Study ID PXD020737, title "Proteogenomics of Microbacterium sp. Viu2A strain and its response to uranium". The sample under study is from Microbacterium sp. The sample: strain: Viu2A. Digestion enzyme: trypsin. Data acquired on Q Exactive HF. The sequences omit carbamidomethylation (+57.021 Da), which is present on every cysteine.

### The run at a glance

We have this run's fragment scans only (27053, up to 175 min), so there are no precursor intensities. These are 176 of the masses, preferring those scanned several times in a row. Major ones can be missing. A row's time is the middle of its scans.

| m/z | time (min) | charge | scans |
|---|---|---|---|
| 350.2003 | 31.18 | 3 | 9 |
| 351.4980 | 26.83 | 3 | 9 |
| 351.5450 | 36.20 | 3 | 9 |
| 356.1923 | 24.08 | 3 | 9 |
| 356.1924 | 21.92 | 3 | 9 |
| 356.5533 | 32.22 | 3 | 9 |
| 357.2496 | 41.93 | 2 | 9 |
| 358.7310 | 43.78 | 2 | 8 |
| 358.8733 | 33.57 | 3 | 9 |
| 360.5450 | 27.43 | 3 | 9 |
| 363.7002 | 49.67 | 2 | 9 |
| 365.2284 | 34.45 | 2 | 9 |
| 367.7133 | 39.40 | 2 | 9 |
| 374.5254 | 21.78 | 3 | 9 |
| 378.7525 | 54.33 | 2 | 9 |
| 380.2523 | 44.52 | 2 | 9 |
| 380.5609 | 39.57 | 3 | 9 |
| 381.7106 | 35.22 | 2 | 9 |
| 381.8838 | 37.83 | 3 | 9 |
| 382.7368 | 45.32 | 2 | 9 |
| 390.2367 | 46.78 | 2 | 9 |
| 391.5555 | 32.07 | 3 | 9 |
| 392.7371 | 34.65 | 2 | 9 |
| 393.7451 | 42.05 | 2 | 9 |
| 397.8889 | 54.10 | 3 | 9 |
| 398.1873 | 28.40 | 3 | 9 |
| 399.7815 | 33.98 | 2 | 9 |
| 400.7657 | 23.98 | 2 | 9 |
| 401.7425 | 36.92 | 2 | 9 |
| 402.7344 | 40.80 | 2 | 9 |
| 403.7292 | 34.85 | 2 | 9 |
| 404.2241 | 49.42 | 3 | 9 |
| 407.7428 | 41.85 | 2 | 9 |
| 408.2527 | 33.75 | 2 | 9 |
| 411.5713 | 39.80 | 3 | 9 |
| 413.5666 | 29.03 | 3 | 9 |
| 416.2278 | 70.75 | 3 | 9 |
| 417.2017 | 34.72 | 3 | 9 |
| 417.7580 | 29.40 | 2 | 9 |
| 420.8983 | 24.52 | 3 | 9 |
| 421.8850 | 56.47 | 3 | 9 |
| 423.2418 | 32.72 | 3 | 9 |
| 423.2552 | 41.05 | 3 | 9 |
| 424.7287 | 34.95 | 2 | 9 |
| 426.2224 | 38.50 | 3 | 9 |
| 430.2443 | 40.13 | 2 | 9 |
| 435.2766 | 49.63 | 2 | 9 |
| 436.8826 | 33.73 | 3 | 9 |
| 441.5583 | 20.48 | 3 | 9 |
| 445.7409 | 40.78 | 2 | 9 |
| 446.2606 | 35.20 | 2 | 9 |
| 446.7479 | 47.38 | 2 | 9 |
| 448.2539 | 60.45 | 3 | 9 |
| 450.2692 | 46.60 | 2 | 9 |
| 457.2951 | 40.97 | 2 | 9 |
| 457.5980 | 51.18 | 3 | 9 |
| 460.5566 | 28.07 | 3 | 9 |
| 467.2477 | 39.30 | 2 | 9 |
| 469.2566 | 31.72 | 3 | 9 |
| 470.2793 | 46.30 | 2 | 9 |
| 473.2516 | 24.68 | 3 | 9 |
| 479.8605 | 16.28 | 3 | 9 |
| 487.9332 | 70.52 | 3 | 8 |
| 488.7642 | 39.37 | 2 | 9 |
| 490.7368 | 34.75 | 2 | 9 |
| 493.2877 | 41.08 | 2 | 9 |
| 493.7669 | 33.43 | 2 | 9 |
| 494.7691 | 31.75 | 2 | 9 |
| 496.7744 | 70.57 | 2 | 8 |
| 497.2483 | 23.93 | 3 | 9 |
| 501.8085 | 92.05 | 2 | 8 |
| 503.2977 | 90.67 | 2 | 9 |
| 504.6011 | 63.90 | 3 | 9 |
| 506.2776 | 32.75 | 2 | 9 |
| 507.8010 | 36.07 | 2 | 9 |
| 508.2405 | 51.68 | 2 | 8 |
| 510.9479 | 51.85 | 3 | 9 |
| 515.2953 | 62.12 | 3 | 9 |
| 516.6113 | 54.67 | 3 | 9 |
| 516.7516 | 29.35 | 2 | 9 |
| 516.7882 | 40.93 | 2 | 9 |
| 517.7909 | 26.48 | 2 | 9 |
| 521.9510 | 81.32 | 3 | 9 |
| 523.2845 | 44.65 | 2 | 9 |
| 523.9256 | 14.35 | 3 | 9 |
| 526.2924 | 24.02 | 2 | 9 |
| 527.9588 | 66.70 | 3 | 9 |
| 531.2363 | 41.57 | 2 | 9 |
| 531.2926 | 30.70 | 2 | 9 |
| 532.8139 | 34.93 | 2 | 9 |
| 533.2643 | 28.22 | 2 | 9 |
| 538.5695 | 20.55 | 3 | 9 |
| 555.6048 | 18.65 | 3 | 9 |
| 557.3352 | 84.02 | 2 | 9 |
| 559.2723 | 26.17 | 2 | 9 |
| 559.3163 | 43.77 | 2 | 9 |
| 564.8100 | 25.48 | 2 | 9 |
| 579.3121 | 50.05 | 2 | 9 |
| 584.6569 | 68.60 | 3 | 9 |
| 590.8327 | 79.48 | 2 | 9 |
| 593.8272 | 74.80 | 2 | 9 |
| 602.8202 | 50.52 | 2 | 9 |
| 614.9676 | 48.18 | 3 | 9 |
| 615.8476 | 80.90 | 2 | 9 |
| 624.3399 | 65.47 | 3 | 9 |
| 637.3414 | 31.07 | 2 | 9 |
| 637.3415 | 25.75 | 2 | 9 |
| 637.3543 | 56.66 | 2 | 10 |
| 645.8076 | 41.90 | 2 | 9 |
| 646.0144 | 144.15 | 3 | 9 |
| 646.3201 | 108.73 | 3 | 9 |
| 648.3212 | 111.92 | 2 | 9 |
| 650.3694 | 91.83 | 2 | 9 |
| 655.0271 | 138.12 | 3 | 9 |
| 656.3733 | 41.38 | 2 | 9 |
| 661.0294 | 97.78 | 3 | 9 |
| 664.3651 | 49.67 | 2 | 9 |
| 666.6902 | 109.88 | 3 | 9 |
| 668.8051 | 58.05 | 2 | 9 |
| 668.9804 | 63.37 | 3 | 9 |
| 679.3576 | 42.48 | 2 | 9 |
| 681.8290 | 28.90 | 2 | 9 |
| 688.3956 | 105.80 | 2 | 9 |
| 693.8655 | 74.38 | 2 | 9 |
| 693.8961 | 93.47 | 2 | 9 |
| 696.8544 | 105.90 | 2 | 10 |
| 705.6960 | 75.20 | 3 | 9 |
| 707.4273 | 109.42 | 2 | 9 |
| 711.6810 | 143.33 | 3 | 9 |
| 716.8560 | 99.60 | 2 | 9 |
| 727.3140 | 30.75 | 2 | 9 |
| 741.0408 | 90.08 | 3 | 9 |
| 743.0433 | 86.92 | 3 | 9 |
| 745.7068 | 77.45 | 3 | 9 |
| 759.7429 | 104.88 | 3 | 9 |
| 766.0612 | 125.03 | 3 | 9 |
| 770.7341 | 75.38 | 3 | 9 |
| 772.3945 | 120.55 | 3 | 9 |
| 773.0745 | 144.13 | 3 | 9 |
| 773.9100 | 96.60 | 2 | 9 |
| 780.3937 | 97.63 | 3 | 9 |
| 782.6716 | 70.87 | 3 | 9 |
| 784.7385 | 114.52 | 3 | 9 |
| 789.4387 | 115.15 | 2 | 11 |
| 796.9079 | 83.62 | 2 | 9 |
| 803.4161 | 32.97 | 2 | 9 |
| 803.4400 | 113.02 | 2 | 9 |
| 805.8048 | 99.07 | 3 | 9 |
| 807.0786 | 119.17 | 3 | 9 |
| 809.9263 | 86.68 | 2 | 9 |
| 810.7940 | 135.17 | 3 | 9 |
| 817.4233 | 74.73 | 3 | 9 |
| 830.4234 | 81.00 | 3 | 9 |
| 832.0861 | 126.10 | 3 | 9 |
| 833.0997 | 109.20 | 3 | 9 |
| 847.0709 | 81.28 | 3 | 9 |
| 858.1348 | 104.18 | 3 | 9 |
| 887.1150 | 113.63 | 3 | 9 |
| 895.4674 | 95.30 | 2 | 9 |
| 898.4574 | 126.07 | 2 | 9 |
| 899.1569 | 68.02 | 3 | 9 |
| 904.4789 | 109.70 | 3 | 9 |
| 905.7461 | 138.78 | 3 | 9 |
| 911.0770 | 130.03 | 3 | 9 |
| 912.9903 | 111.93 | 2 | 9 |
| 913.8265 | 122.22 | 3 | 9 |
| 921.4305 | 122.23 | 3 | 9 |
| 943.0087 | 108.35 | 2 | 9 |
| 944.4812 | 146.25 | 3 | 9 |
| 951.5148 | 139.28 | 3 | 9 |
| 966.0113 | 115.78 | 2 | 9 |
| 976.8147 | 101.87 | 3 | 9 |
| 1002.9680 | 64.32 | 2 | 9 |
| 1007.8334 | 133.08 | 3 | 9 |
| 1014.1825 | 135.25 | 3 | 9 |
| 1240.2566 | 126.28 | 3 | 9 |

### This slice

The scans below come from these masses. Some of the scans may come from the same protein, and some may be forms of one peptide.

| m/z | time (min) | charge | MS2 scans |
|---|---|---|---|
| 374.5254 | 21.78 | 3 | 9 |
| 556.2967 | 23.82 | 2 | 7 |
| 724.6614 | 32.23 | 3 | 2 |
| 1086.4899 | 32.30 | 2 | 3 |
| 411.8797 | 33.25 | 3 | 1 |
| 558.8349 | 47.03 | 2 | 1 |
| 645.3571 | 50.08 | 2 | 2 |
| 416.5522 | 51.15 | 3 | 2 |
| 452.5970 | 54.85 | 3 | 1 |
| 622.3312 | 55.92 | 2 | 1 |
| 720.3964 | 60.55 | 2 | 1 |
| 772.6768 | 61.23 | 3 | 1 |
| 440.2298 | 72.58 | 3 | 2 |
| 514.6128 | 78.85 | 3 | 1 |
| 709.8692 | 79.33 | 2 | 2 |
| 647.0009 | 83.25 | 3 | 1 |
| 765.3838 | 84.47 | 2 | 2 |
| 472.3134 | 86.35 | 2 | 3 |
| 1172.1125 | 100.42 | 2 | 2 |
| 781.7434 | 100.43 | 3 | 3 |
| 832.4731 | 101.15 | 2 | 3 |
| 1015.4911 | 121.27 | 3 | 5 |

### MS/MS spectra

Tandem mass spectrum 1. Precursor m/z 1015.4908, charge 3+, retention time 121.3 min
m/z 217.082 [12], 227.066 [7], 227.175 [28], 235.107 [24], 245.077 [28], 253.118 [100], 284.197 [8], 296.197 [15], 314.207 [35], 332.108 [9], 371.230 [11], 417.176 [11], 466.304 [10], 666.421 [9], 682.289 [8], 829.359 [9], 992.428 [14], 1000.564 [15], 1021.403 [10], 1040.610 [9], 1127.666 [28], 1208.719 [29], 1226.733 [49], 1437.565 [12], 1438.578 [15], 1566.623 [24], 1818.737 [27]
Identified fragments: 217.082 [internal SE] | 227.066 [internal ED-H2O] | 227.175 [b2] | 235.107 [y2-H2O] | 245.077 [internal ED] | 253.118 [y2] | 284.197 [internal LGL] | 296.197 [b3-H2O] | 314.207 [b3] | 332.108 [internal SED] | 371.230 [internal ISLG] | 417.176 [internal PGFD] | 466.304 [b5-H2O] | 666.421 [b7-H2O] | 1127.666 [b11] | 1208.719 [b12-H2O] | 1226.733 [b12] | 1818.737 [y17]
Leading candidate: LISLGLSLKDSVPGFDGAHFYGGSEDESF (60%) / another sequence or form (40%)
Source protein: DNA-directed RNA polymerase subunit alpha (NMQ05_14460, A0ACD4B485, Microbacterium maritypicum), if the peptide is right

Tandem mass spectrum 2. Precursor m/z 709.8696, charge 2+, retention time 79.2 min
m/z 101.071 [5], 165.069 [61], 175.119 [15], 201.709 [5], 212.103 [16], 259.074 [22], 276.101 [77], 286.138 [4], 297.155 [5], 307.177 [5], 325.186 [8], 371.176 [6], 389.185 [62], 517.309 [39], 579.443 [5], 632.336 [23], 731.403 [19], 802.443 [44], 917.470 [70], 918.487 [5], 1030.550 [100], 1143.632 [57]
Identified fragments: 101.071 [imm Q] | 175.119 [y1] | 212.103 [b2-CH4SO] | 259.074 [b2-NH3] | 276.101 [b2] | 286.138 [internal DAV] | 325.186 [b3-CH4SO] | 371.176 [b3-H2O] | 389.185 [b3] | 517.309 [y5] | 632.336 [y6] | 731.403 [y7] | 802.443 [y8] | 917.470 [y9] | 1030.550 [y10] | 1143.632 [y11]
Leading candidate: M[Oxidation]QILDAVDAASLR (99%)
Source protein: Large ribosomal subunit protein bL19 (rplS, A0A4Y4B2M0, Microbacterium maritypicum)

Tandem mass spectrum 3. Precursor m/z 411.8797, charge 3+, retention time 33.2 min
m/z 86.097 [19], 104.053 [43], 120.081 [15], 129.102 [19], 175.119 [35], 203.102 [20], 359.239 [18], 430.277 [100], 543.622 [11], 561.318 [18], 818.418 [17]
Identified fragments: 86.097 [imm L/I] | 104.053 [imm M] | 175.119 [y1] | 203.102 [a2] | 359.239 [y3] | 430.277 [y4] | 561.318 [y5] | 818.418 [y8]
Leading candidate: TEGKDAAMAALR (90%)
Source protein: Trehalose 6-phosphate phosphatase (otsB, A0AAD3X4K7, Microbacterium maritypicum)

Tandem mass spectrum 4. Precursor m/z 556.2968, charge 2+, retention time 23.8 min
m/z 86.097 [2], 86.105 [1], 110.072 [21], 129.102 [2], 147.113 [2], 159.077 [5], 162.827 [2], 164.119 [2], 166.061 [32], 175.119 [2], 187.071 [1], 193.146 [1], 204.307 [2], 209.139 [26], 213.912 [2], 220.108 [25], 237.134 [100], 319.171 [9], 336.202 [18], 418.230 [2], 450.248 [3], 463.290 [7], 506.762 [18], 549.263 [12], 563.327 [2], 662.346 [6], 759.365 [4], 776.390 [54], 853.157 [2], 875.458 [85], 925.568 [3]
Identified fragments: 86.097 [imm L/I] | 110.072 [imm H] | 159.077 [internal EG-CO] | 175.119 [y1] | 187.071 [internal EG] | 209.139 [a2] | 237.134 [b2] | 319.171 [y3] | 336.202 [b3] | 450.248 [b4] | 506.762 [y9²⁺] | 549.263 [y5] | 563.327 [b5] | 662.346 [y6] | 759.365 [y7-NH3] | 776.390 [y7] | 875.458 [y8]
Leading candidate: VHVNITEGSR (99%)
Source protein: Large ribosomal subunit protein bL19 (rplS, A0A4Y4B2M0, Microbacterium maritypicum)

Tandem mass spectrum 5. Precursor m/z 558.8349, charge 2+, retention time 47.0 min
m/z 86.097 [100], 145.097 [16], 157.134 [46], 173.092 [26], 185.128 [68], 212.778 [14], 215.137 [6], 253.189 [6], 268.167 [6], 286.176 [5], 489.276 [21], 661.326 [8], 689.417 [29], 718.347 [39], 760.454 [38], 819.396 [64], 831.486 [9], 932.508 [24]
Identified fragments: 86.097 [imm L/I] | 145.097 [internal AT-CO] | 157.134 [a2] | 173.092 [internal AT] | 185.128 [b2] | 215.137 [internal LT] | 268.167 [b3-H2O] | 286.176 [b3] | 689.417 [y7] | 760.454 [y8] | 831.486 [y9]
Leading candidate: LATAAGALTVTK (90%)
Source protein: Ribokinase (rbsK_3, A0A4Y4B6M2, Microbacterium maritypicum)
Probable second peptide in the scan: ALITGGDSGIGR [z=2] - 489.276 [y5] | 661.326 [y7] | 718.347 [y8] | 819.396 [y9]

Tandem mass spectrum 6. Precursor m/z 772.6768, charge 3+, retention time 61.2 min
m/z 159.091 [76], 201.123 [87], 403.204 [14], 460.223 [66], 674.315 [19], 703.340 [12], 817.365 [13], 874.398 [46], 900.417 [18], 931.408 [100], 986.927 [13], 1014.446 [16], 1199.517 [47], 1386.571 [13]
Identified fragments: 159.091 [imm W] | 201.123 [a2] | 403.204 [y5] | 460.223 [y6] | 674.315 [b6] | 703.340 [y8] | 817.365 [y10] | 874.398 [y11] | 931.408 [y12] | 986.927 [y21²⁺] | 1014.446 [b9] | 1199.517 [b11]
Leading candidate: DIDSSRPQDQGWGGGGGWGGGGGR (90%)
Source protein: Uncharacterized protein (NMQ05_11275, A0ACD4B225, Microbacterium maritypicum)

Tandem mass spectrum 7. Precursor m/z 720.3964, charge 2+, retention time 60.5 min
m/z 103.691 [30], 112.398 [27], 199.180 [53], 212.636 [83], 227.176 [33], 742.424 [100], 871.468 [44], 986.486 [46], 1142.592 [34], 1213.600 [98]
Identified fragments: 199.180 [a2] | 227.176 [b2] | 742.424 [y7] | 871.468 [y8] | 986.486 [y9] | 1142.592 [y11] | 1213.600 [y12]
Leading candidate: LLAGVDEPQAGTIR (90%)
Source protein: ABC-F family ATP-binding cassette domain-containing protein (PWF71_11235, A0AAJ5SI41, Microbacterium maritypicum)

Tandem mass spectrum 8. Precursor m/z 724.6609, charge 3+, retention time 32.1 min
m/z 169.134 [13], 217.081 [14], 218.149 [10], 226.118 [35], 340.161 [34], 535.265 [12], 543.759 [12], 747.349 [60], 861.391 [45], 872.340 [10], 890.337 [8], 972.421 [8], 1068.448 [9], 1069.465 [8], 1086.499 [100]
Identified fragments: 217.081 [b2] | 218.149 [y2] | 226.118 [internal PQ] | 340.161 [internal PQN] | 535.265 [y5] | 543.759 [y10²⁺] | 747.349 [y7] | 861.391 [y8] | 872.340 [b10-H2O] | 890.337 [b10] | 972.421 [y9-NH3] | 1068.448 [b12-H2O] | 1069.465 [y10-NH3] | 1086.499 [y10]
Leading candidate: SEGSDAQASGPVPQNPDSTEAK (90%)
Source protein: Protein GrpE (grpE, A0AAJ5VAQ6, Microbacterium maritypicum)

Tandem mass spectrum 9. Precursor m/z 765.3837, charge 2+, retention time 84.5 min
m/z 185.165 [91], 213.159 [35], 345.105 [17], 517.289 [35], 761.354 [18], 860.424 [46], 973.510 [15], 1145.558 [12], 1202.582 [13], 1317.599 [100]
Identified fragments: 185.165 [a2] | 213.159 [b2] | 345.105 [internal DGGD] | 517.289 [y4] | 761.354 [y6] | 860.424 [y7] | 973.510 [y8] | 1145.558 [y10] | 1202.582 [y11] | 1317.599 [y12]
Leading candidate: IVDGGDIVEDGWVR (99%)
Source protein: N-acetylglucosamine-6-phosphate deacetylase (nagA, A0AAD3ZYK9, Microbacterium maritypicum)

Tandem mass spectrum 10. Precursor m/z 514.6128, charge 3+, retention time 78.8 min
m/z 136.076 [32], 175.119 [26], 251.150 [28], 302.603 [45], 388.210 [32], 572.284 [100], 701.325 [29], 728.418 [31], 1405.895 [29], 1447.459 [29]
Identified fragments: 136.076 [imm Y] | 175.119 [y1] | 251.150 [b2] | 388.210 [b3] | 572.284 [y4] | 701.325 [y5] | 728.418 [b7]
Leading candidate: LHHILGGIEAYYR (99%)
Source protein: TetR/AcrR family transcriptional regulator (PWF71_01855, A0AAJ5VBY1, Microbacterium maritypicum)

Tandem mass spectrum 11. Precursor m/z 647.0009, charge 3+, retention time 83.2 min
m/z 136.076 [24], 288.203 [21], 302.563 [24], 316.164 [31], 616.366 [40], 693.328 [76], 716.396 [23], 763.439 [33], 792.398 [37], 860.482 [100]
Identified fragments: 316.164 [internal PFA] | 616.366 [y6] | 693.328 [b7] | 763.439 [y7] | 792.398 [b8] | 860.482 [y8]
Leading candidate: AAQHGDLVEGTPFAVIADK (90%)
Source protein: Protein GrpE (grpE, A0AAJ5VAQ6, Microbacterium maritypicum)

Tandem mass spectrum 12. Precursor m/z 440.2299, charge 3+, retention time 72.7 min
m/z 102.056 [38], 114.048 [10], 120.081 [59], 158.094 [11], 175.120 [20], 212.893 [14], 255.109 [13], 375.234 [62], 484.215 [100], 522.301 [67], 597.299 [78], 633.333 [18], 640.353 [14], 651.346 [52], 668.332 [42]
Identified fragments: 102.056 [imm E] | 120.081 [imm F] | 158.094 [y1-NH3] | 175.120 [y1] | 255.109 [b2-NH3] | 375.234 [y3] | 484.215 [b4] | 522.301 [y4] | 597.299 [b5] | 633.333 [y5-H2O] | 651.346 [y5] | 668.332 [b6]
Leading candidate: DRPDLAEFSLR (99%)
Source protein: TetR/AcrR family transcriptional regulator (PWF71_01855, A0AAJ5VBY1, Microbacterium maritypicum)

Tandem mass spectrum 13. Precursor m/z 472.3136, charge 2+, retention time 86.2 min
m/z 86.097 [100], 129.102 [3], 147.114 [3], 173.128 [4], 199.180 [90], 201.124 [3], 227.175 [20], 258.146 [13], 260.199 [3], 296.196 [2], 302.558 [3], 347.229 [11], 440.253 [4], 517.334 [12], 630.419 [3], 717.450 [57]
Identified fragments: 86.097 [imm L/I] | 129.102 [y1-H2O] | 147.114 [y1] | 173.128 [internal IS-CO] | 199.180 [a2] | 201.124 [internal IS] | 227.175 [b2] | 258.146 [internal SLG] | 260.199 [y2] | 296.196 [b3-H2O] | 347.229 [y3] | 517.334 [y5] | 630.419 [y6] | 717.450 [y7]
Leading candidate: LISLGLSLK (99%)
Source protein: DNA-directed RNA polymerase subunit alpha (NMQ05_14460, A0ACD4B485, Microbacterium maritypicum)

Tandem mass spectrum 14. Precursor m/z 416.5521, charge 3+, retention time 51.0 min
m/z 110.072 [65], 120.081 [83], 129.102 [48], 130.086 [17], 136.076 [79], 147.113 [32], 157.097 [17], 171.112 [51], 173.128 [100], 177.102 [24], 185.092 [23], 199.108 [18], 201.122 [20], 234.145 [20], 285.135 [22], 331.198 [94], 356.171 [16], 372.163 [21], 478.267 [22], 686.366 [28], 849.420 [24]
Identified fragments: 110.072 [imm H] | 120.081 [imm F] | 129.102 [y1-H2O] | 130.086 [y1-NH3] | 136.076 [imm Y] | 147.113 [y1] | 157.097 [y3-H2O²⁺] | 171.112 [a2] | 173.128 [internal SL-CO] | 185.092 [internal PS] | 199.108 [b2] | 201.122 [internal SL] | 234.145 [y2] | 285.135 [internal HF] | 331.198 [y3] | 356.171 [internal AHF] | 478.267 [y4] | 686.366 [y6] | 849.420 [y7]
Leading candidate: TPSLYAHFPSK (99%)
Source protein: TetR/AcrR family transcriptional regulator (PWF71_01855, A0AAJ5VBY1, Microbacterium maritypicum)

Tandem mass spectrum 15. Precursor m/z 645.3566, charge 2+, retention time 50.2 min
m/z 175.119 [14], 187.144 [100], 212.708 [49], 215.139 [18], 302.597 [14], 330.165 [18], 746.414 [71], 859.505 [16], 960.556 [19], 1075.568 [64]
Identified fragments: 175.119 [y1] | 187.144 [a2] | 215.139 [b2] | 330.165 [b3] | 746.414 [y7] | 859.505 [y8] | 960.556 [y9] | 1075.568 [y10]
Leading candidate: TLDTLGSLEGKR (90%)
Source protein: Phosphoglycerate kinase (pgk, A0AAD3X5J6, Microbacterium maritypicum)

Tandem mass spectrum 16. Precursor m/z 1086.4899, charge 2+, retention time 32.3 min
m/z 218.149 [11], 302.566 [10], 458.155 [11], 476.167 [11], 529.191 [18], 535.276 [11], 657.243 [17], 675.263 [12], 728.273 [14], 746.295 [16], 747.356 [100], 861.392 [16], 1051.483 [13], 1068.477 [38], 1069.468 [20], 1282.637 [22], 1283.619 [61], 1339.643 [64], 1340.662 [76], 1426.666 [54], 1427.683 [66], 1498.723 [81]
The same neutral mass as scan 8, in a different charge state and at about the same time. Shared peaks include scan 8's y2, y5, y7 and y8.
Identified fragments: 218.149 [y2] | 458.155 [b5-H2O] | 476.167 [b5] | 529.191 [b6-H2O] | 535.276 [y5] | 657.243 [b7-H2O] | 675.263 [b7] | 728.273 [b8-H2O] | 746.295 [b8] | 747.356 [y7] | 861.392 [y8] | 1068.477 [b12-H2O] | 1069.468 [y10-NH3] | 1282.637 [y12] | 1339.643 [y13] | 1426.666 [y14]
Leading candidate: SEGSDAQASGPVPQNPDSTEAK (90%)
Source protein: Protein GrpE (grpE, A0AAJ5VAQ6, Microbacterium maritypicum)

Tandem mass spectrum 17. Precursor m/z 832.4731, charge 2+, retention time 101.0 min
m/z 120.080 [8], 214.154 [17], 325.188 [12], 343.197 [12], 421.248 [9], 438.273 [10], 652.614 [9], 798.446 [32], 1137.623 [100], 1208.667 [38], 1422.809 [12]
Identified fragments: 214.154 [a2] | 325.188 [b3-H2O] | 343.197 [b3] | 438.273 [b4-H2O] | 798.446 [y8] | 1137.623 [y11] | 1208.667 [y12] | 1422.809 [y14]
Leading candidate: QITIAPELPGGLDAIR (90%)
Source protein: N-acetylglucosamine-6-phosphate deacetylase (nagA, A0AAD3ZYK9, Microbacterium maritypicum)

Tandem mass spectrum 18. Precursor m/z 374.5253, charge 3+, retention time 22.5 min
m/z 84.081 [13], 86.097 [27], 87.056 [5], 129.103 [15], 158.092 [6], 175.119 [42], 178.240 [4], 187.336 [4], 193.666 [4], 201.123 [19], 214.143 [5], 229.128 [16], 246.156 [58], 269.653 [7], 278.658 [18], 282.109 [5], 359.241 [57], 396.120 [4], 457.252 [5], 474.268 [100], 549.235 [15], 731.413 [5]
Identified fragments: 84.081 [imm K-NH3] | 86.097 [imm L/I] | 158.092 [y1-NH3] | 175.119 [y1] | 229.128 [y2-NH3] | 246.156 [y2] | 278.658 [y5-NH3²⁺] | 359.241 [y3] | 474.268 [y4] | 549.235 [b5] | 731.413 [y7]
Leading candidate: M[Oxidation]DKASVDLAR (99%)
Source protein: Type 1 glutamine amidotransferase (NMQ05_13820, A0ACD4B430, Microbacterium maritypicum)

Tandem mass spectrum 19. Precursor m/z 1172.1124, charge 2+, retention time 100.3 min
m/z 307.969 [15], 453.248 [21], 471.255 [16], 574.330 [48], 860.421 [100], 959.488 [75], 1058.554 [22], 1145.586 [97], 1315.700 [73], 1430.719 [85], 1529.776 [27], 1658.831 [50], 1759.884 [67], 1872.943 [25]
Identified fragments: 453.248 [b5-H2O] | 471.255 [b5] | 574.330 [y6] | 860.421 [y10] | 959.488 [y11] | 1058.554 [y12] | 1145.586 [y13] | 1315.700 [y15] | 1430.719 [y16] | 1529.776 [y17] | 1658.831 [y18] | 1759.884 [y19]
Leading candidate: TVAQALTEVDGLSVVGGGDSAAAVR (90%)
Source protein: Phosphoglycerate kinase (pgk, A0AAD3X5J6, Microbacterium maritypicum)

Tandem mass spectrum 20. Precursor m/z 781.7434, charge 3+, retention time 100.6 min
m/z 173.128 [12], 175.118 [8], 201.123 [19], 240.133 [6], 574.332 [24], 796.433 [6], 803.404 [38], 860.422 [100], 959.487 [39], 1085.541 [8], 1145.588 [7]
The same neutral mass as scan 19, at another charge and at about the same time. The peaks in common include scan 19's y6, y10, y11 and y13.
Identified fragments: 173.128 [a2] | 175.118 [y1] | 201.123 [b2] | 574.332 [y6] | 803.404 [y9] | 860.422 [y10] | 959.487 [y11] | 1085.541 [b11] | 1145.588 [y13]
Leading candidate: TVAQALTEVDGLSVVGGGDSAAAVR (90%)
Source protein: Phosphoglycerate kinase (pgk, A0AAD3X5J6, Microbacterium maritypicum)

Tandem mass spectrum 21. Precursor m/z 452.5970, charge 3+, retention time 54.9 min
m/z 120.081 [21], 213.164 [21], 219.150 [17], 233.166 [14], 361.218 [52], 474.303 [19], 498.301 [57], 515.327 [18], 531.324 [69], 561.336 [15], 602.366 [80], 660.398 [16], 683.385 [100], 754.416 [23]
Identified fragments: 361.218 [y3] | 474.303 [y4] | 498.301 [b4] | 531.324 [y5] | 602.366 [y6] | 683.385 [b6] | 754.416 [b7]
Leading candidate: RLLDQGAAGLVSR (99%)
Source protein: Porphobilinogen deaminase (hemC1, A0A4Y4B9M8, Microbacterium maritypicum)

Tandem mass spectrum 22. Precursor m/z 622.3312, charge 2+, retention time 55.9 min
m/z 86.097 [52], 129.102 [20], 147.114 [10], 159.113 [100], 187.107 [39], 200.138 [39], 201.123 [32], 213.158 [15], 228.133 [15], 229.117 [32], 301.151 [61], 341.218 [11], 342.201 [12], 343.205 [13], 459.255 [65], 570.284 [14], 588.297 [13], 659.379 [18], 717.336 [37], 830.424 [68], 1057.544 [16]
Identified fragments: 86.097 [imm L/I] | 129.102 [y1-H2O] | 147.114 [y1] | 159.113 [a2] | 187.107 [b2] | 200.138 [internal NL-CO] | 228.133 [internal NL] | 301.151 [b3] | 341.218 [internal NLL] | 459.255 [y5] | 570.284 [y6-H2O] | 588.297 [y6] | 717.336 [y7] | 830.424 [y8] | 1057.544 [y10]
Leading candidate: SVNLLEEPTGGK (99%)
Source protein: Amino acid ABC transporter ATP-binding protein (NMQ05_03680, A0ACD4B802, Microbacterium maritypicum)

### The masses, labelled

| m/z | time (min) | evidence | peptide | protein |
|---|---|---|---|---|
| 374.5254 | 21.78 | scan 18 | M[Oxidation]DKASVDLAR | Type 1 glutamine amidotransferase (A0ACD4B430) |
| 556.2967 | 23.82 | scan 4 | VHVNITEGSR | rplS |
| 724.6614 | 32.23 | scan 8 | SEGSDAQASGPVPQNPDSTEAK | grpE |
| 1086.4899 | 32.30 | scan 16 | SEGSDAQASGPVPQNPDSTEAK | grpE |
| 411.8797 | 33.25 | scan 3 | TEGKDAAMAALR | otsB |
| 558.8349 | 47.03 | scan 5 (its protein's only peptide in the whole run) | LATAAGALTVTK | Ribokinase (A0A4Y4B6M2) (rests on one peptide) |
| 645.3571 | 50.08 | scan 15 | TLDTLGSLEGKR | pgk |
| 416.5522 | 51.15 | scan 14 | TPSLYAHFPSK | TetR/AcrR family transcriptional regulator (A0AAJ5VBY1) |
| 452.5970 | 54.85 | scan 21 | RLLDQGAAGLVSR | hemC1 |
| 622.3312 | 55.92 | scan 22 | SVNLLEEPTGGK | Amino acid ABC transporter ATP-binding protein (A0ACD4B802) |
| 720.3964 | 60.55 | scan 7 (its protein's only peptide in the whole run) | LLAGVDEPQAGTIR | ABC-F family ATP-binding cassette domain-containing protein (A0AAJ5SI41) (rests on one peptide) |
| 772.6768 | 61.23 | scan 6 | DIDSSRPQDQGWGGGGGWGGGGGR | Uncharacterized protein (A0ACD4B225) |
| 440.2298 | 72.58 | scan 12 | DRPDLAEFSLR | TetR/AcrR family transcriptional regulator (A0AAJ5VBY1) |
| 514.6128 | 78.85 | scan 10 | LHHILGGIEAYYR | TetR/AcrR family transcriptional regulator (A0AAJ5VBY1) |
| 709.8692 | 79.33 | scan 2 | M[Oxidation]QILDAVDAASLR | rplS |
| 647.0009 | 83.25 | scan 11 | AAQHGDLVEGTPFAVIADK | grpE |
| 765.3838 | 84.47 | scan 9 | IVDGGDIVEDGWVR | nagA |
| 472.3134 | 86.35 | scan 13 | LISLGLSLK | DNA-directed RNA polymerase subunit alpha (A0ACD4B485) |
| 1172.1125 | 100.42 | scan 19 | TVAQALTEVDGLSVVGGGDSAAAVR | pgk |
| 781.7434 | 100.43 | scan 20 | TVAQALTEVDGLSVVGGGDSAAAVR | pgk |
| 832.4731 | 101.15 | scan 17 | QITIAPELPGGLDAIR | nagA |
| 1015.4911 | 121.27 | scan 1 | LISLGLSLKDSVPGFDGAHFYGGSEDESF (uncertain) | DNA-directed RNA polymerase subunit alpha (A0ACD4B485), if the peptide is right |

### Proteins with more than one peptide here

- Scans 2 and 4: 2 peptides of Large ribosomal subunit protein bL19 (rplS, A0A4Y4B2M0, Microbacterium maritypicum). These scans cover residues 7-19 and 33-42 of its 121 residues.
- Scans 8, 11 and 16: 2 peptides of Protein GrpE (grpE, A0AAJ5VAQ6, Microbacterium maritypicum). These scans cover residues 19-40 and 131-149 of its 217 residues.
- Scans 9 and 17: 2 peptides of N-acetylglucosamine-6-phosphate deacetylase (nagA, A0AAD3ZYK9, Microbacterium maritypicum). These scans cover residues 18-31 and 177-192 of its 390 residues.
- Scans 10, 12 and 14: 3 peptides of TetR/AcrR family transcriptional regulator (PWF71_01855, A0AAJ5VBY1, Microbacterium maritypicum). These scans cover residues 36-46 and 81-104 of its 193 residues.
- Scans 15, 19 and 20: 2 peptides of Phosphoglycerate kinase (pgk, A0AAD3X5J6, Microbacterium maritypicum). These scans cover residues 5-16 and 343-367 of its 404 residues.